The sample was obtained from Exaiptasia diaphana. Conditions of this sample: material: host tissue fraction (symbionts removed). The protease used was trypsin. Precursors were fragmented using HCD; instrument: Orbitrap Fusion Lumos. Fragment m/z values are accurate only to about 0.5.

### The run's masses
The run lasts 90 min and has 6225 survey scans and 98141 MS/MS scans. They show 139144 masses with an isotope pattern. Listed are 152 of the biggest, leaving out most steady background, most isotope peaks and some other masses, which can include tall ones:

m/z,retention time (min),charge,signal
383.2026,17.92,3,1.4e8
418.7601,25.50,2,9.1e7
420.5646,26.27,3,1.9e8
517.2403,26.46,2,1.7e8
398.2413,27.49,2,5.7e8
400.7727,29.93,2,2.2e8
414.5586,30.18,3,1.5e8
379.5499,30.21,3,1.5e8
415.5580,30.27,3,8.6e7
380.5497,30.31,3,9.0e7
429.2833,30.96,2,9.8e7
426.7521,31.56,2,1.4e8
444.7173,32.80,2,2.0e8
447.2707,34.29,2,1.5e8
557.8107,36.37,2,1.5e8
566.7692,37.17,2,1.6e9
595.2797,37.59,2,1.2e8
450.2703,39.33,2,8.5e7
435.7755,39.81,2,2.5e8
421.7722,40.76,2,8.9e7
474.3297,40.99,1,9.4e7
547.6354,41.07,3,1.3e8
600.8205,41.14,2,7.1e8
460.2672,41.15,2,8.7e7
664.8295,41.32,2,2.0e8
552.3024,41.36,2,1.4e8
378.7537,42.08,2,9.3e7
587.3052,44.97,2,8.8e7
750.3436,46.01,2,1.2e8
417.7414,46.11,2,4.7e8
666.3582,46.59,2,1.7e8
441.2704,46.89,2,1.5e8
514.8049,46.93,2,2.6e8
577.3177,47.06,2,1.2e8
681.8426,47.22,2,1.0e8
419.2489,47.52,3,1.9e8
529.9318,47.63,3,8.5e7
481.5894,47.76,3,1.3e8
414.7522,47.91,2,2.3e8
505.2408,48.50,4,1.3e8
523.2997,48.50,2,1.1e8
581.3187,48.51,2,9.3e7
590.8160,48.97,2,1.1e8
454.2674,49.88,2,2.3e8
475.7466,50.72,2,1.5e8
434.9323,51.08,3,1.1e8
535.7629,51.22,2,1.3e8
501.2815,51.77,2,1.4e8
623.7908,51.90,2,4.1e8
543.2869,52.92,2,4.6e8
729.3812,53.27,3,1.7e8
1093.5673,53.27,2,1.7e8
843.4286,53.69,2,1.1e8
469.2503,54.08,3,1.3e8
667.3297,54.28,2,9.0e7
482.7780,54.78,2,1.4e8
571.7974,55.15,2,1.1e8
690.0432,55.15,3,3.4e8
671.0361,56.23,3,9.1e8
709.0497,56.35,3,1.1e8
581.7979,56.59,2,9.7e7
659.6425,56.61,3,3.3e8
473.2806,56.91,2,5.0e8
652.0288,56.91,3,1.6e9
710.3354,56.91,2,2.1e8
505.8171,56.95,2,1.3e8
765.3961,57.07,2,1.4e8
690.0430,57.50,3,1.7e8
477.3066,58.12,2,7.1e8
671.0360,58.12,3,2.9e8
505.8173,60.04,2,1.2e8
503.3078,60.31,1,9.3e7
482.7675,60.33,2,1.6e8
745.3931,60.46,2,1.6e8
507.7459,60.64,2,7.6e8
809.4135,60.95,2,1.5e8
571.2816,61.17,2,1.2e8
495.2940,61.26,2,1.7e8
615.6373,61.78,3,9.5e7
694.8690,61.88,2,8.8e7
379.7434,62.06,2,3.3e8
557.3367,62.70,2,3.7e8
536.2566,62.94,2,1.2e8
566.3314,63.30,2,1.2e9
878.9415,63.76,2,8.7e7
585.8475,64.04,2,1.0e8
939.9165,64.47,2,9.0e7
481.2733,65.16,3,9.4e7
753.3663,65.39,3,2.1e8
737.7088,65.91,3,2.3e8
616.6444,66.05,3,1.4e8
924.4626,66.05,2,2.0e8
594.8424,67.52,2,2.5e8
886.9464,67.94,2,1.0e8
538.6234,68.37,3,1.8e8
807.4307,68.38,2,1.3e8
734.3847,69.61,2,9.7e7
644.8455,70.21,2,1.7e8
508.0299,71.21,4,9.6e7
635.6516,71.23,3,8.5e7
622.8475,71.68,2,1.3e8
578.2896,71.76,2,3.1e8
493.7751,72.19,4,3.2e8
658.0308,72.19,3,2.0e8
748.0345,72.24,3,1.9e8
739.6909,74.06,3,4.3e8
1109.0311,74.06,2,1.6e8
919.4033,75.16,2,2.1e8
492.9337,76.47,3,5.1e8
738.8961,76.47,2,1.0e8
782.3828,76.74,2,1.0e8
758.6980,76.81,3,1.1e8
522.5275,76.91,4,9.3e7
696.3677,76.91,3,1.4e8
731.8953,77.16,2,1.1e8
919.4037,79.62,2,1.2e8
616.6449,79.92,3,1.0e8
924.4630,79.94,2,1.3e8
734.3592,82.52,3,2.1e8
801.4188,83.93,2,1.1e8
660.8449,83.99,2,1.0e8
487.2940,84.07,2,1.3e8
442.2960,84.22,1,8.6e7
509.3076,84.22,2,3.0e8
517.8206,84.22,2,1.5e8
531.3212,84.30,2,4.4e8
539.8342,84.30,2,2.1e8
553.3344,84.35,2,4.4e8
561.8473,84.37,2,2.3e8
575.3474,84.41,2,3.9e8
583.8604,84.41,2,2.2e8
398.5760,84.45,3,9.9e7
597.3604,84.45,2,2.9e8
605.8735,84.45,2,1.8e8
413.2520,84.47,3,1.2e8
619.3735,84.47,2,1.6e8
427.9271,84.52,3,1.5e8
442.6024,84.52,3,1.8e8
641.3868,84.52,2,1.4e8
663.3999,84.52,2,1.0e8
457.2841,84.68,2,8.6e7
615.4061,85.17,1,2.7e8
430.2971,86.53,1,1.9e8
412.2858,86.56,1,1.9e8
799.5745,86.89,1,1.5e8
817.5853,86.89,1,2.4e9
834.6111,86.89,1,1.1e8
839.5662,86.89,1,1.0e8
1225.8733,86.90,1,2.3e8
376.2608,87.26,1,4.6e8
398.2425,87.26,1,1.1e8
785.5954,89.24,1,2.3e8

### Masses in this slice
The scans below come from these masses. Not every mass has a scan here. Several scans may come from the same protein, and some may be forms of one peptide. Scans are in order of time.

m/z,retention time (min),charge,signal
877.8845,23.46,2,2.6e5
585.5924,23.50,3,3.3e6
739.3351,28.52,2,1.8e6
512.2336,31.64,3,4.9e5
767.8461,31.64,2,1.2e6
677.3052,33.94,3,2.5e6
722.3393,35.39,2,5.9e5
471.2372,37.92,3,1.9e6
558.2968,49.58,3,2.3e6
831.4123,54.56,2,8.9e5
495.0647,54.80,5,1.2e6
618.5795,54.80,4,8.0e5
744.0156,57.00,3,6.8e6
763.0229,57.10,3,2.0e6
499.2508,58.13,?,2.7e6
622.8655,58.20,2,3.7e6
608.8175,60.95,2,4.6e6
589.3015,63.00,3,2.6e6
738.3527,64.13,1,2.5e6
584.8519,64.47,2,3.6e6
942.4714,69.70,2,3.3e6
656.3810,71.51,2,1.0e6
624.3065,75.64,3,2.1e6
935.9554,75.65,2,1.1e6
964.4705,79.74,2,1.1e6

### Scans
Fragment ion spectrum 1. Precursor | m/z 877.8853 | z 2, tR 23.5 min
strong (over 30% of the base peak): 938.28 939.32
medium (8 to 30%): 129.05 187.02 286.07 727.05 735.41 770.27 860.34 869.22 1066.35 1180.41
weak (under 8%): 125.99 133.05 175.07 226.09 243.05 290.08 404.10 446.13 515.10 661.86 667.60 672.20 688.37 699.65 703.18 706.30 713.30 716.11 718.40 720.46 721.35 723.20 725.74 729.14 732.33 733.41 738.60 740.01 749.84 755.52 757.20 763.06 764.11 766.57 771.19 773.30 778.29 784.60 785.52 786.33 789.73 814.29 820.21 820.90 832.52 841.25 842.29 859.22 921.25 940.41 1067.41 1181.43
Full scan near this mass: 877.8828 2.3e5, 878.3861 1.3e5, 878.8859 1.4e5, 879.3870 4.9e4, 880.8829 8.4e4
Peak identities:
y1 +R	175.07
y5	713.30
y6 +G	770.27
y7 +A	841.25
y8 +P	938.28
y9 +K	1066.35
y10 +N	1180.41
y12²⁺ +C[Carbamidomethyl]E	735.41
b2 +DA	187.02
b3 +V	286.07
y8-NH3	921.25
b6-NH3	672.20
y6 iso1	771.19
y7 iso1	842.29
y8 iso1	939.32
y9 iso1	1067.41
y10 iso1	1181.43
Ranking:
1) DAVC[Carbamidomethyl]ENKPAGSYQC[Carbamidomethyl]R (confidence 99%)
From: EGF-like domain-containing protein (A0A913XJQ7)

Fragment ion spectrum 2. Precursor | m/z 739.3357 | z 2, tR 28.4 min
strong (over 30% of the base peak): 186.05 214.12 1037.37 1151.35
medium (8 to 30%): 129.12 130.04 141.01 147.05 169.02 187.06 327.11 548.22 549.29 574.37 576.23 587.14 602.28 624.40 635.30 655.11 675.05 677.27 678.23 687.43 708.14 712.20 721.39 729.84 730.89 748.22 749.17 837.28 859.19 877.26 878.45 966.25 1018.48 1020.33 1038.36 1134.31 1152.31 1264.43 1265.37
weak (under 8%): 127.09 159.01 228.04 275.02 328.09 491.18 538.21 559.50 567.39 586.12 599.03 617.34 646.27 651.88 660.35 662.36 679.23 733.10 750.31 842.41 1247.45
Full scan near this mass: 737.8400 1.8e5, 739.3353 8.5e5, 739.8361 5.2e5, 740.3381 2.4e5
Peak identities:
y1 +K	147.05
y4 +NTE	491.18
y5 +G	548.22
y6 +E	677.27
y7 +A	748.22
y8 +E	877.26
y9 +C[Carbamidomethyl]	1037.37
y10 +N	1151.35
y10²⁺	576.23
y11 +L	1264.43
b2 +NV	214.12
b3 +L	327.11
y9-NH3	1020.33
y10-NH3	1134.31
y11-NH3	1247.45
b6-H2O	712.20
a2	186.05
y5 iso1	549.29
y6 iso1	678.23
y7 iso1	749.17
y8 iso1	878.45
y9 iso1	1038.36
y10 iso1	1152.31
y11 iso1	1265.37
Ranking:
1) NVLNC[Carbamidomethyl]EAEGNTEK (confidence 99%)
From: GB1/RHD3-type G domain-containing protein (A0A913XZX5)

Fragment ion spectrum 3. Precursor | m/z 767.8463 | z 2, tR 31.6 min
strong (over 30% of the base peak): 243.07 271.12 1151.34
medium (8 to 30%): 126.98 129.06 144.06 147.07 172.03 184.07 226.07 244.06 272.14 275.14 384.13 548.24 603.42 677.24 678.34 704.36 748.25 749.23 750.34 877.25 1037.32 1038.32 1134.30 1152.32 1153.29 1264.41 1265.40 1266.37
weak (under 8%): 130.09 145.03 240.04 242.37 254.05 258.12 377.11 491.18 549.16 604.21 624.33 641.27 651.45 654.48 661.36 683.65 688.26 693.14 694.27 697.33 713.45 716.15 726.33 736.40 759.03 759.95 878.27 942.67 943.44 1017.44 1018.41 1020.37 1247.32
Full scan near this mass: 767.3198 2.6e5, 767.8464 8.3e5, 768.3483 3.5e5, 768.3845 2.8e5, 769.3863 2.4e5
Compared with scan 2, the neutral mass is about 57.02 Da heavier. The peaks in common include scan 2's y4, y5, y6, y7, y8, y9, y10 and y11. Moved by the same mass: that scan's b2 to 271.12, b3 to 384.13.
Peak identities:
y1 +K	147.07
y3 +TE	377.11
y4 +N	491.18
y5 +G	548.24
y6 +E	677.24
y7 +A	748.25
y8 +E	877.25
y9 +C[Carbamidomethyl]	1037.32
y10 +N	1151.34
y11 +L	1264.41
b1 +[Carbamidomethyl]-N	172.03
b2 +V	271.12
b3 +L	384.13
y1-H2O	129.06
y2-H2O	258.12
y9-NH3	1020.37
y10-NH3	1134.30
b2-NH3	254.05
b5-NH3	641.27
a1	144.06
a2	243.07
y5 iso1	549.16
y8 iso1	878.27
y9 iso1	1038.32
y10 iso1	1152.32
y11 iso1	1265.40
Ranking:
1) [Carbamidomethyl]-NVLNC[Carbamidomethyl]EAEGNTEK (confidence 85%)
2) anything else (confidence 15%)
From: GB1/RHD3-type G domain-containing protein (A0A913XZX5)

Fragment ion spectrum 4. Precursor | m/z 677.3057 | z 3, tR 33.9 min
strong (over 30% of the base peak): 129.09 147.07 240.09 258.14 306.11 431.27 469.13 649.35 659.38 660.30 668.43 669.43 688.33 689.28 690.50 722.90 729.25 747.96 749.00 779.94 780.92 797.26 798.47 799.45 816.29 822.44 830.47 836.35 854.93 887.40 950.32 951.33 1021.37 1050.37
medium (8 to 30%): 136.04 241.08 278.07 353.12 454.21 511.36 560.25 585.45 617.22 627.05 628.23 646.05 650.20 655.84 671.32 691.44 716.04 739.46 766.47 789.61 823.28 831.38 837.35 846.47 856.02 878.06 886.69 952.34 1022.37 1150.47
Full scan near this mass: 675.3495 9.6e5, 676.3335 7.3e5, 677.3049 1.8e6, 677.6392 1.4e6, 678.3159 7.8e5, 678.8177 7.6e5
Peak identities:
y1 +K	147.07
y3 +QR	431.27
y4 +E	560.25
y5 +E	689.28
y6 +F	836.35
y7 +N	950.32
y8 +A	1021.37
y8²⁺	511.36
y9 +E	1150.47
y10²⁺ +M[Oxidation]	649.35
y11²⁺ +M[Oxidation]	722.90
y12²⁺ +N	779.94
y13²⁺ +T	830.47
y14²⁺ +L	887.40
b2 +EQ	258.14
y14-H2O²⁺	878.06
b3-H2O	353.12
b4-H2O	454.21
y6 iso1	837.35
y7 iso1	951.33
y8 iso1	1022.37
Ranking:
1) EQLTNM[Oxidation]M[Oxidation]EANFEEQRK (confidence 99%)
From: a variant or close relative of GB1/RHD3-type G domain-containing protein (A0A913XZX5)

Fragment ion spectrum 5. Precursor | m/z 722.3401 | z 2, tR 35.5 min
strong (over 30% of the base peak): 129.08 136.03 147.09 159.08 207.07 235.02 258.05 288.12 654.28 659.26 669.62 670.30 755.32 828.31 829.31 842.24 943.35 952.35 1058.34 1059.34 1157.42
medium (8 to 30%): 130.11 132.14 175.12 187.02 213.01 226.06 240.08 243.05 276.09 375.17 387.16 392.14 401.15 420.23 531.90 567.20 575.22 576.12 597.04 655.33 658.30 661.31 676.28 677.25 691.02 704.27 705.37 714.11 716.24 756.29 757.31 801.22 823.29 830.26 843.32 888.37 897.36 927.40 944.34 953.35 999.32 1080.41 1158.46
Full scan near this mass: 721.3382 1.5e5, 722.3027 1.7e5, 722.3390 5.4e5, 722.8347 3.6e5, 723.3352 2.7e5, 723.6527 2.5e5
Peak identities:
y1 +K	147.09
y2 +E	276.09
y3 +V	375.17
y5 +SL	575.22
y6 +T	676.28
y7 +M[Oxidation]	823.29
y8 +E	952.35
y9 +Q	1080.41
b2 +AY	235.02
y1-H2O	129.08
y6-H2O	658.30
a2	207.07
imm Y	136.03
y8 iso1	953.35
Ranking:
1) AYEQEM[Oxidation]TSLVEK (confidence 99%)
From: GB1/RHD3-type G domain-containing protein (A0A913XZX5)

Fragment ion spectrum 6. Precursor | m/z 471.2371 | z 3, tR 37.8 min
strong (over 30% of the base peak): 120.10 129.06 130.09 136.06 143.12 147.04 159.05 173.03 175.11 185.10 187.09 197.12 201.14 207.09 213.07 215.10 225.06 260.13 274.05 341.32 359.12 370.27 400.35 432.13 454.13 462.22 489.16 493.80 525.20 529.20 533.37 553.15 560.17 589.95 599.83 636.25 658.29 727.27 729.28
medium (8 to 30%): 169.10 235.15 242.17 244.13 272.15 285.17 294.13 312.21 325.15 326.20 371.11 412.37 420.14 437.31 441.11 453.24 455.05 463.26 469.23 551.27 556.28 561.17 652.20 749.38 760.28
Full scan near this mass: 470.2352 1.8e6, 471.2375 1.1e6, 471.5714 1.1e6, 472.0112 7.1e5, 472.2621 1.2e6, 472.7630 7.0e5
Peak identities:
y1 +R	175.11
y3 +PC[Carbamidomethyl]	432.13
y4 +G	489.16
y5 +A	560.17
y7 +SI	760.28
b3 +GHV	294.13
b4 +C[Carbamidomethyl]	454.13
b5 +V	553.15
b6 +V	652.20
b7²⁺ +S	370.27
b9²⁺ +IA	462.22
b9-H2O²⁺	453.24
y5 iso1	561.17
Ranking:
1) GHVC[Carbamidomethyl]VVSIAGPC[Carbamidomethyl]R (confidence 99%)
From: GB1/RHD3-type G domain-containing protein (A0A913XZX5)

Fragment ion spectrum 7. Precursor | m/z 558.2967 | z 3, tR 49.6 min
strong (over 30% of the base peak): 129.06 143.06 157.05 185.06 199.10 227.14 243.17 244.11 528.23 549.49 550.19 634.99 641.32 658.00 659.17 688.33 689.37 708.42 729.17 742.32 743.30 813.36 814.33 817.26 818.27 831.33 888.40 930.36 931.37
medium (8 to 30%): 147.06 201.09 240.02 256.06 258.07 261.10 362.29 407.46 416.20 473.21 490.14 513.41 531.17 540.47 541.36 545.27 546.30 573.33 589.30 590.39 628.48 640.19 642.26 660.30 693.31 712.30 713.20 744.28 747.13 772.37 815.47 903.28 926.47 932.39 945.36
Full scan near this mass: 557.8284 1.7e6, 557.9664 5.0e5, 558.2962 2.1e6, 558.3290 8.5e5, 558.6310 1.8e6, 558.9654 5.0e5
Peak identities:
y1 +K	147.06
y2 +P	244.11
y4 +QR	528.23
y5 +L	641.32
y6 +T	742.32
y7 +A	813.36
y7²⁺	407.46
y8 +I	926.47
y11²⁺ +DNL	634.99
y12²⁺ +M[Oxidation]	708.42
y13²⁺ +Q	772.37
b2 +EQ	258.07
b6	747.13
b10²⁺	573.33
y1-H2O	129.06
b2-H2O	240.02
b6-H2O	729.17
y7 iso1	814.33
Ranking:
1) EQM[Oxidation]DNLIATLQRPK (confidence 99%)
From: GB1/RHD3-type G domain-containing protein (A0A913XZX5)

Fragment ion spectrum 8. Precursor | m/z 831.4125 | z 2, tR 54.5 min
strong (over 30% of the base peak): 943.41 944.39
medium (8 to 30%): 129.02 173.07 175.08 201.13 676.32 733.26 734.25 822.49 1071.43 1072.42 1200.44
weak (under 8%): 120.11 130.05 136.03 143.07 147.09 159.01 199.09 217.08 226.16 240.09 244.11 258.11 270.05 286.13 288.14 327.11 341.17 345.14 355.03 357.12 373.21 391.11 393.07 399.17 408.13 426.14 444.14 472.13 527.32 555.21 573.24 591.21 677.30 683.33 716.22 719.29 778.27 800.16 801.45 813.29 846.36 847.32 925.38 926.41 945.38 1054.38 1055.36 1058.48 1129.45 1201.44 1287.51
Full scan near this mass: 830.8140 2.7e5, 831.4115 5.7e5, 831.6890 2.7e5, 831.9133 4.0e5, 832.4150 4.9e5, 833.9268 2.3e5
Peak identities:
y1 +R	175.08
y3 +AF	393.07
y6 +PGE	676.32
y7 +G	733.26
y8 +L	846.36
y9 +P	943.41
y9²⁺	472.13
y10 +Q	1071.43
y11 +E	1200.44
y12 +S	1287.51
b2 +SL	201.13
b3 +S	288.14
b6 +SSE	591.21
b7 +Q	719.29
y7-NH3	716.22
y9-H2O	925.38
y10-NH3	1054.38
b3-H2O	270.05
b4-H2O	357.12
b5-H2O	444.14
b6-H2O	573.24
a2	173.07
parent-H2O²⁺	822.49
imm F	120.11
y6 iso1	677.30
y7 iso1	734.25
y8 iso1	847.32
y9 iso1	944.39
y10-NH3 iso1	1055.36
y10 iso1	1072.42
y11 iso1	1201.44
Ranking:
1) SLSSSEQPLGPGEAFR (confidence 99%)
From: DZF domain-containing protein (A0A913X446)

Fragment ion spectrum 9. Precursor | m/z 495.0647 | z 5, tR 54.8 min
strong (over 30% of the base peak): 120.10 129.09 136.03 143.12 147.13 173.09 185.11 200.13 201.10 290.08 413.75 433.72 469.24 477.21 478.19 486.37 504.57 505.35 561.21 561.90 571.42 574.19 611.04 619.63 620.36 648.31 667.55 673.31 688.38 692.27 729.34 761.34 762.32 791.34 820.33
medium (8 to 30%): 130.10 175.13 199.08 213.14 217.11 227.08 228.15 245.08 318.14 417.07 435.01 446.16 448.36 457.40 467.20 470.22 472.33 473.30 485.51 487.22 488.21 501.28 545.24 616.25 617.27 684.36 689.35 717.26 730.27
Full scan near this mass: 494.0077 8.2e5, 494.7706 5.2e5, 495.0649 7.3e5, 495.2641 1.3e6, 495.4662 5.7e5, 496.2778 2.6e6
Peak identities:
y1 +R	175.13
y4 +TPK	501.28
y5 +D	616.25
y6 +I	729.34
y11²⁺	611.04
y12²⁺ +I	667.55
y13²⁺ +V	717.26
y19³⁺	684.36
imm Y	136.03
Ranking:
1) GSNYGTSKDEVIVLAAHIDTPKR (confidence 99%)
From: EGF-like domain-containing protein (A0A913XJQ7)

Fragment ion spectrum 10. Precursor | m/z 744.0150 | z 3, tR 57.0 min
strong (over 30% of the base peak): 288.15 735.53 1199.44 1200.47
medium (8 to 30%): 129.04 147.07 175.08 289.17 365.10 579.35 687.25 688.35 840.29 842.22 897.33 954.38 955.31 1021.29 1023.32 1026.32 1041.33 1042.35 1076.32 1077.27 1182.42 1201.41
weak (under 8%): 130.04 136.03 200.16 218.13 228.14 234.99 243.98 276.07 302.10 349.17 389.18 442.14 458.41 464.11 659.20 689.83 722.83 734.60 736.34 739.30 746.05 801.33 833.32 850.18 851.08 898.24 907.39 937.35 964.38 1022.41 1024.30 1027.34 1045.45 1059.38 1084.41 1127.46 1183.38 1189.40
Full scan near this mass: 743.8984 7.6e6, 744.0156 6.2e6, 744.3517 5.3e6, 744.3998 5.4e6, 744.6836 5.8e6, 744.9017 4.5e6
Peak identities:
y1 +K	147.07
y2 +A	218.13
y3 +F	365.10
y4 +V	464.11
y5 +D	579.35
y6 +C[Carbamidomethyl]	739.30
y7 +T	840.29
y8 +N	954.38
y9 +S	1041.33
b3 +KPY	389.18
b6 +QGI	687.25
b7 +N	801.33
b9 +C[Carbamidomethyl]D	1076.32
b10 +L	1189.40
y1-H2O	129.04
y8-NH3	937.35
y9-H2O	1023.32
b9-NH3	1059.38
imm Y	136.03
b9 iso1	1077.27
Ranking:
1) KPYQGINC[Carbamidomethyl]DLSNTC[Carbamidomethyl]DVFAK (confidence 99%)
From: EGF-like domain-containing protein (A0A913XJQ7)

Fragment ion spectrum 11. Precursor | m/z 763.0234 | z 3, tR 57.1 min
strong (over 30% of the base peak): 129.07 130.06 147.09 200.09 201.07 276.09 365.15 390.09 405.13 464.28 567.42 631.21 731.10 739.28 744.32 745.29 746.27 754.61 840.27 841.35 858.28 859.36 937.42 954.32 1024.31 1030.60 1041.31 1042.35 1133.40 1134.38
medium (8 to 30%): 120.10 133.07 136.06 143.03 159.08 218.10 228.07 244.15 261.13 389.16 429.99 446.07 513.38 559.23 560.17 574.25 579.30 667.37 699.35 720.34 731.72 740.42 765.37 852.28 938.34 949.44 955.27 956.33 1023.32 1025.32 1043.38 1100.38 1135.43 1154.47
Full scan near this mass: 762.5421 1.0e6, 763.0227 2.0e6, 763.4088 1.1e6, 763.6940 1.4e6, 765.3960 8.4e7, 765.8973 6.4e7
Compared with scan 10, the neutral mass is about 57.03 Da heavier. Shared peaks include scan 10's y2, y3, y4, y5, y6, y7, y8 and y9. Moved by the same mass: scan 10's b3 to 446.07, b6 to 744.32, b7 to 858.28, b9 to 1133.40.
Peak identities:
y1 +K	147.09
y2 +A	218.10
y3 +F	365.15
y4 +V	464.28
y5 +D	579.30
y6 +C[Carbamidomethyl]	739.28
y7 +T	840.27
y8 +N	954.32
y9 +S	1041.31
y10 +L	1154.47
b3 +[Carbamidomethyl]-KPY	446.07
b4 +Q	574.25
b5 +G	631.21
b6 +I	744.32
b7 +N	858.28
b9 +C[Carbamidomethyl]D	1133.40
b9²⁺	567.42
b11²⁺ +LS	667.37
y1-H2O	129.07
y2-H2O	200.09
y9-H2O	1023.32
imm F	120.10
imm Y	136.06
y8 iso1	955.27
y9 iso1	1042.35
b9 iso1	1134.38
Ranking:
1) [Carbamidomethyl]-KPYQGINC[Carbamidomethyl]DLSNTC[Carbamidomethyl]DVFAK (confidence 55%)
2) anything else (confidence 45%)
From: EGF-like domain-containing protein (A0A913XJQ7), if the peptide is right

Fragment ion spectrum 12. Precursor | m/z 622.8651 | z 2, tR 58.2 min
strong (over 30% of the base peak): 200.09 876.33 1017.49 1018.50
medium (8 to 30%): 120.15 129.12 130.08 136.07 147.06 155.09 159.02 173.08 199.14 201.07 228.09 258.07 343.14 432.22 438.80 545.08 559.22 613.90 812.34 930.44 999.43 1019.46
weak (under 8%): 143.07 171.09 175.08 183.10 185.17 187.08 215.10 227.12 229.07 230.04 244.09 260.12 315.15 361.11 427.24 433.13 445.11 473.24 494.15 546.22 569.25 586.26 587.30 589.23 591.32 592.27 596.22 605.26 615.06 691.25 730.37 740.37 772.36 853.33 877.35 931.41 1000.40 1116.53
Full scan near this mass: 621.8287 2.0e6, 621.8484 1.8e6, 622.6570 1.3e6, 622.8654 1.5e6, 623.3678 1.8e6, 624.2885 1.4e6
Peak identities:
y1 +K	147.06
y2 +L	260.12
y3 +T	361.11
y4 +A	432.22
y7 +NLI	772.36
y9 +GT	930.44
y10 +S	1017.49
y11 +V	1116.53
b2 +[Carbamidomethyl]-AV	228.09
b3 +S	315.15
b5 +GT	473.24
y3-H2O	343.14
b6-H2O	569.25
a2	200.09
a5	445.11
b1 or y1-H2O	129.12
a6 or y11²⁺	559.22
parent-H2O²⁺	613.90
y9 iso1	931.41
y10 iso1	1018.50
Ranking:
1) [Carbamidomethyl]-AVSGTNLIATLK (confidence 70%)
2) anything else (confidence 30%)
From: EGF-like domain-containing protein (A0A913XJQ7), if the peptide is right

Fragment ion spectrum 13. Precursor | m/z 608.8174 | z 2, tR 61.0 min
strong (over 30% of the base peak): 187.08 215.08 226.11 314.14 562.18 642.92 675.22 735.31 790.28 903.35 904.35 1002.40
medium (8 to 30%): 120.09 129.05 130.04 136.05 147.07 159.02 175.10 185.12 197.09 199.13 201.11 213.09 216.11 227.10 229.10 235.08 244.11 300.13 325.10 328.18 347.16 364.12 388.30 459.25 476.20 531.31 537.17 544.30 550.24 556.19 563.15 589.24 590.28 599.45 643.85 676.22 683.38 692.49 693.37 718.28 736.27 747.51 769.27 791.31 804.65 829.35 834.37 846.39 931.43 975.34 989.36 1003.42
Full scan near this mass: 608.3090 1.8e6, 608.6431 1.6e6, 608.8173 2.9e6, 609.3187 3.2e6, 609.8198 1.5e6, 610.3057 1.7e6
Peak identities:
y1 +K	147.07
y3 +GC[Carbamidomethyl]	364.12
y5 +PT	562.18
y6 +L	675.22
y7 +D	790.28
y8 +L	903.35
y9 +V	1002.40
b2 +DV	215.08
b3 +V	314.14
y1-H2O	129.05
b2-H2O	197.09
a2	187.08
y5 iso1	563.15
y6 iso1	676.22
y7 iso1	791.31
y8 iso1	904.35
y9 iso1	1003.42
Ranking:
1) DVVLDLPTGC[Carbamidomethyl]K (confidence 98%)
From: GB1/RHD3-type G domain-containing protein (A0A913XZX5)

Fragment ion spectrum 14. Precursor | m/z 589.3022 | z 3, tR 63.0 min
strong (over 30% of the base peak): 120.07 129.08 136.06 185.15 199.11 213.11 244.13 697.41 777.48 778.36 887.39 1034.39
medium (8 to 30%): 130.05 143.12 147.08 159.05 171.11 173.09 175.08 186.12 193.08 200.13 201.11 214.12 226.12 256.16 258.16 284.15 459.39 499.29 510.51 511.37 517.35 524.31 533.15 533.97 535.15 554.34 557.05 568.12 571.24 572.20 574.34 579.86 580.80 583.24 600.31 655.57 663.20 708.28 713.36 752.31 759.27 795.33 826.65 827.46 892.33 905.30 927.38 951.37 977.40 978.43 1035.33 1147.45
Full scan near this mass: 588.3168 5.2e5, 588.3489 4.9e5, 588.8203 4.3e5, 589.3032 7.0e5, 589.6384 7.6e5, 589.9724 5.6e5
Peak identities:
y1 +K	147.08
y5	535.15
y6 +K	663.20
y8 +EI	905.30
y9 +E	1034.39
y10 +L	1147.45
y10²⁺	574.34
y12²⁺ +DY	713.36
y14²⁺ +GA	777.48
b2 +IV	213.11
y1-H2O	129.08
y7-NH3	759.27
a2	185.15
parent-H2O³⁺	583.24
imm Y	136.06
y9 iso1	1035.33
Ranking:
1) IVGADYLEEIKSDEGK (confidence 99%)
From: DZF domain-containing protein (A0A913X446)

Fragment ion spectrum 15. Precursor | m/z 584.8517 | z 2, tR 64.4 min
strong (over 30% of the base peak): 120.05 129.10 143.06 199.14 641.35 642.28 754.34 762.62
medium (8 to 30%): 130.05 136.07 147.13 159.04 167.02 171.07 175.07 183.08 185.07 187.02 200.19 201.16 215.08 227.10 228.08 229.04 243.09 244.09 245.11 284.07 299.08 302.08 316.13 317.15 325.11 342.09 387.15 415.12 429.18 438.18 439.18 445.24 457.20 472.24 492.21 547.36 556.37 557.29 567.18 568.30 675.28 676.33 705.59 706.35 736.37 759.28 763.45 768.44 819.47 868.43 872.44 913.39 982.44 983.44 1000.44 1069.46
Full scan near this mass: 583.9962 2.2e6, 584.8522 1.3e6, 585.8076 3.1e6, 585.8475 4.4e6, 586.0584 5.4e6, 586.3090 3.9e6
Peak identities:
y1 +K	147.13
y4 +QLG	445.24
y6 +PV	641.35
y7 +L	754.34
y9 +DL	982.44
y10 +S	1069.46
b2 +VS	187.02
b3 +D	302.08
b4 +L	415.12
y1-H2O	129.10
y3-H2O	299.08
b3-H2O	284.07
b7-H2O	706.35
a2	159.04
a4	387.15
y6 iso1	642.28
Ranking:
1) VSDLLPVQLGK (confidence 99%)
From: DZF domain-containing protein (A0A913X446)

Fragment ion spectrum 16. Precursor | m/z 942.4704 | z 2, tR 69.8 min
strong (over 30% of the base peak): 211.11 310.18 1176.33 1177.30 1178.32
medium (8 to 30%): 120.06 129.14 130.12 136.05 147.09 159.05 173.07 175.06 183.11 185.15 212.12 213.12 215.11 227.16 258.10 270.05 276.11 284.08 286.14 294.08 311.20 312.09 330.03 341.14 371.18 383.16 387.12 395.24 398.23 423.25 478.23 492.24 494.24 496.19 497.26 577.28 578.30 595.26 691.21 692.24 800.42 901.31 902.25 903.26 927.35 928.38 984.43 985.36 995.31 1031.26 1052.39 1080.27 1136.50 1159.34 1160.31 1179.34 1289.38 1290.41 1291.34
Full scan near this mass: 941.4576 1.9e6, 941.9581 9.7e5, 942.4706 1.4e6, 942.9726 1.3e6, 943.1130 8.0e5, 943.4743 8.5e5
Peak identities:
y1 +K	147.09
y2 +E	276.11
y5 +NWD	691.21
y9	1176.33
y10 +L	1289.38
b2 +LA	185.15
b3 +T	286.14
b4 +P	383.16
b5 +L	496.19
b6 +V	595.26
y1-H2O	129.14
b5-H2O	478.23
a3 or y2-H2O	258.10
y4 or b6-H2O	577.28
imm W	159.05
Ranking:
1) LATPLVLPNNC[Carbamidomethyl]NWDEK (confidence 99%)
From: GB1/RHD3-type G domain-containing protein (A0A913XZX5)

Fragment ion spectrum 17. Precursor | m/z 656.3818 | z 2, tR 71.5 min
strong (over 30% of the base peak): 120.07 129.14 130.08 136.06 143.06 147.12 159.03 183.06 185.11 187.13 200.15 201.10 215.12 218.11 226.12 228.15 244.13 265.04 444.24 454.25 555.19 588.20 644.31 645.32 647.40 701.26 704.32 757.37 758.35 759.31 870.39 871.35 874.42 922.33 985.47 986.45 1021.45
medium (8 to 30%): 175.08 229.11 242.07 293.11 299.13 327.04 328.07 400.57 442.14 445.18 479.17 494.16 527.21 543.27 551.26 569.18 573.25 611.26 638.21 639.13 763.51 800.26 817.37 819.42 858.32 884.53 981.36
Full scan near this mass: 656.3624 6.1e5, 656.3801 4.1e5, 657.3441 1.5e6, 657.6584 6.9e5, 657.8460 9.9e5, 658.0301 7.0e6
Peak identities:
y1 +K	147.12
y4 +PSI	444.24
y5 +E	573.25
y6 +A	644.31
y7 +I	757.37
y8 +I	870.39
y9 +D	985.47
y10²⁺ +V	543.27
b3 +GGL	228.15
b4 +V	327.04
b5 +D	442.14
b6 +I	555.19
y2-H2O	242.07
a3	200.15
a4	299.13
parent-H2O²⁺	647.40
y4 iso1	445.18
y7 iso1	758.35
y9 iso1	986.45
Ranking:
1) GGLVDIIAEPSIK (confidence 99%)
From: Coronin (A0A913YR06)

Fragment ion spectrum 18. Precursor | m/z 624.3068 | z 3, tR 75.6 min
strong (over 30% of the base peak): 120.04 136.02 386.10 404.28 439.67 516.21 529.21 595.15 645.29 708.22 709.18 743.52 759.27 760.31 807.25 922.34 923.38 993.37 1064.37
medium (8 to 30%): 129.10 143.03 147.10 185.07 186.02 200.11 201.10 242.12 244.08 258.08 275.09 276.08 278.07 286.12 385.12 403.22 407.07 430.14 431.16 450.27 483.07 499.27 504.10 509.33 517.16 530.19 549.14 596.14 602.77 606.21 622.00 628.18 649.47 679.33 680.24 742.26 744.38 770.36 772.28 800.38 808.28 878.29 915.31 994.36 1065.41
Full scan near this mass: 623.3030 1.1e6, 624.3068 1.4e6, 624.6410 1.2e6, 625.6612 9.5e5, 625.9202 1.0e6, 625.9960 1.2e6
Peak identities:
y1 +K	147.10
y2 +Q	275.09
y3 +Q	403.22
y4 +I	516.21
y5 +E	645.29
y6 +N	759.27
y7 +Y	922.34
y8 +A	993.37
y9 +A	1064.37
b2 +M[Oxidation]Q	276.08
b5 +FGD	595.15
b6 +I	708.22
b7 +V	807.25
b8 +A	878.29
b8²⁺	439.67
y3-H2O	385.12
y3-NH3	386.10
y5-NH3	628.18
y6-NH3	742.26
a6	680.24
y2-NH3 or b2-H2O	258.08
imm F	120.04
imm Y	136.02
y4 iso1	517.16
b5 iso1	596.14
b6 iso1	709.18
y6 iso1	760.31
y7 iso1	923.38
y8 iso1	994.36
y9 iso1	1065.41
Ranking:
1) M[Oxidation]QFGDIVAAYNEIQQK (confidence 99%)
From: GB1/RHD3-type G domain-containing protein (A0A913XZX5)

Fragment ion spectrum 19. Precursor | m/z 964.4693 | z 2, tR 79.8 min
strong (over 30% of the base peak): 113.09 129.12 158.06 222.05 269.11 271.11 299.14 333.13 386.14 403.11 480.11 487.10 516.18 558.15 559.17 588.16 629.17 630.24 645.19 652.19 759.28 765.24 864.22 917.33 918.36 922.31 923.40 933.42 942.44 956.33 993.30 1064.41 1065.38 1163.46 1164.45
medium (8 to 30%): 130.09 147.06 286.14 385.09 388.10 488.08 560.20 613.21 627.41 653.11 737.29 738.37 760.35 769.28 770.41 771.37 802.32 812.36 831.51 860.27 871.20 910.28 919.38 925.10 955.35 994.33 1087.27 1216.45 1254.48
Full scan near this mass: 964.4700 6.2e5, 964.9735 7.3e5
Against scan 18, this peptide measures about 57.03 Da heavier. Recurring here: that scan's y1, y3, y4, y5, y6, y7, y8 and y9. Shifted by that mass: that scan's b2 to 333.13, b5 to 652.19, b6 to 765.24, b7 to 864.22.
Peak identities:
y1 +K	147.06
y3 +QQ	403.11
y4 +I	516.18
y5 +E	645.19
y6 +N	759.28
y7 +Y	922.31
y8 +A	993.30
y9 +A	1064.41
y10 +V	1163.46
b2 +[Carbamidomethyl]-M[Oxidation]Q	333.13
b3 +F	480.11
b5 +GD	652.19
b6 +I	765.24
b7 +V	864.22
y3-H2O	385.09
b8-H2O	917.33
a6	737.29
parent-H2O²⁺	955.35
b5 iso1	653.11
y8 iso1	994.33
y9 iso1	1065.38
y10 iso1	1164.45
Ranking:
1) [Carbamidomethyl]-M[Oxidation]QFGDIVAAYNEIQQK (confidence 75%)
2) anything else (confidence 25%)
From: GB1/RHD3-type G domain-containing protein (A0A913XZX5), if the peptide is right

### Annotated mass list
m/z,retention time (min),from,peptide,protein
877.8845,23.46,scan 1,DAVC[Carbamidomethyl]ENKPAGSYQC[Carbamidomethyl]R,EGF-like domain-containing protein (A0A913XJQ7)
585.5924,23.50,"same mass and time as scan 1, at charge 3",DAVC[Carbamidomethyl]ENKPAGSYQC[Carbamidomethyl]R,EGF-like domain-containing protein (A0A913XJQ7)
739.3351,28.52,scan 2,NVLNC[Carbamidomethyl]EAEGNTEK,GB1/RHD3-type G domain-containing protein (A0A913XZX5)
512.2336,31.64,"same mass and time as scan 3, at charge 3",[Carbamidomethyl]-NVLNC[Carbamidomethyl]EAEGNTEK,GB1/RHD3-type G domain-containing protein (A0A913XZX5)
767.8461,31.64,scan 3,[Carbamidomethyl]-NVLNC[Carbamidomethyl]EAEGNTEK,GB1/RHD3-type G domain-containing protein (A0A913XZX5)
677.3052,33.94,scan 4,EQLTNM[Oxidation]M[Oxidation]EANFEEQRK,a variant or close relative of GB1/RHD3-type G domain-containing protein (A0A913XZX5)
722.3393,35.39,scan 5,AYEQEM[Oxidation]TSLVEK,GB1/RHD3-type G domain-containing protein (A0A913XZX5)
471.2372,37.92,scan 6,GHVC[Carbamidomethyl]VVSIAGPC[Carbamidomethyl]R,GB1/RHD3-type G domain-containing protein (A0A913XZX5)
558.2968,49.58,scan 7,EQM[Oxidation]DNLIATLQRPK,GB1/RHD3-type G domain-containing protein (A0A913XZX5)
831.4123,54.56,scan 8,SLSSSEQPLGPGEAFR,DZF domain-containing protein (A0A913X446)
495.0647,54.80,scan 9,GSNYGTSKDEVIVLAAHIDTPKR,EGF-like domain-containing protein (A0A913XJQ7)
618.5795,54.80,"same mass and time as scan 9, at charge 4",GSNYGTSKDEVIVLAAHIDTPKR,EGF-like domain-containing protein (A0A913XJQ7)
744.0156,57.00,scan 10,KPYQGINC[Carbamidomethyl]DLSNTC[Carbamidomethyl]DVFAK,EGF-like domain-containing protein (A0A913XJQ7)
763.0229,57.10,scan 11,[Carbamidomethyl]-KPYQGINC[Carbamidomethyl]DLSNTC[Carbamidomethyl]DVFAK (uncertain),"EGF-like domain-containing protein (A0A913XJQ7), if the peptide is right"
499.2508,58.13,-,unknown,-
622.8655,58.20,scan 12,[Carbamidomethyl]-AVSGTNLIATLK (uncertain),"EGF-like domain-containing protein (A0A913XJQ7), if the peptide is right"
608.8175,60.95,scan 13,DVVLDLPTGC[Carbamidomethyl]K,GB1/RHD3-type G domain-containing protein (A0A913XZX5)
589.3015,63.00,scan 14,IVGADYLEEIKSDEGK,DZF domain-containing protein (A0A913X446)
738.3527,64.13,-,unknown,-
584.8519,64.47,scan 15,VSDLLPVQLGK,DZF domain-containing protein (A0A913X446)
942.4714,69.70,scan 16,LATPLVLPNNC[Carbamidomethyl]NWDEK,GB1/RHD3-type G domain-containing protein (A0A913XZX5)
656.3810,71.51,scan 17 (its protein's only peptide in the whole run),GGLVDIIAEPSIK,Coronin (A0A913YR06) (rests on one peptide)
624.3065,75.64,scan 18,M[Oxidation]QFGDIVAAYNEIQQK,GB1/RHD3-type G domain-containing protein (A0A913XZX5)
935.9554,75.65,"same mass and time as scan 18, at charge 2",M[Oxidation]QFGDIVAAYNEIQQK,GB1/RHD3-type G domain-containing protein (A0A913XZX5)
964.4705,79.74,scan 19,[Carbamidomethyl]-M[Oxidation]QFGDIVAAYNEIQQK (uncertain),"GB1/RHD3-type G domain-containing protein (A0A913XZX5), if the peptide is right"

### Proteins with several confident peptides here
- Scans 1, 9 and 10: 3 peptides of EGF-like domain-containing protein (A0A913XJQ7). These scans cover residues 92-114, 318-336 and 405-419 of its 457 residues. Scans 11 and 12 may belong here too.
- Scans 2, 3, 4, 5, 6, 7, 13, 16 and 18: 8 peptides of GB1/RHD3-type G domain-containing protein (A0A913XZX5) or of its close relatives. Scan 19 may belong here too.
- Scans 8, 14 and 15: 3 peptides of DZF domain-containing protein (A0A913X446). These scans cover residues 480-495, 785-795 and 909-924 of its 1055 residues.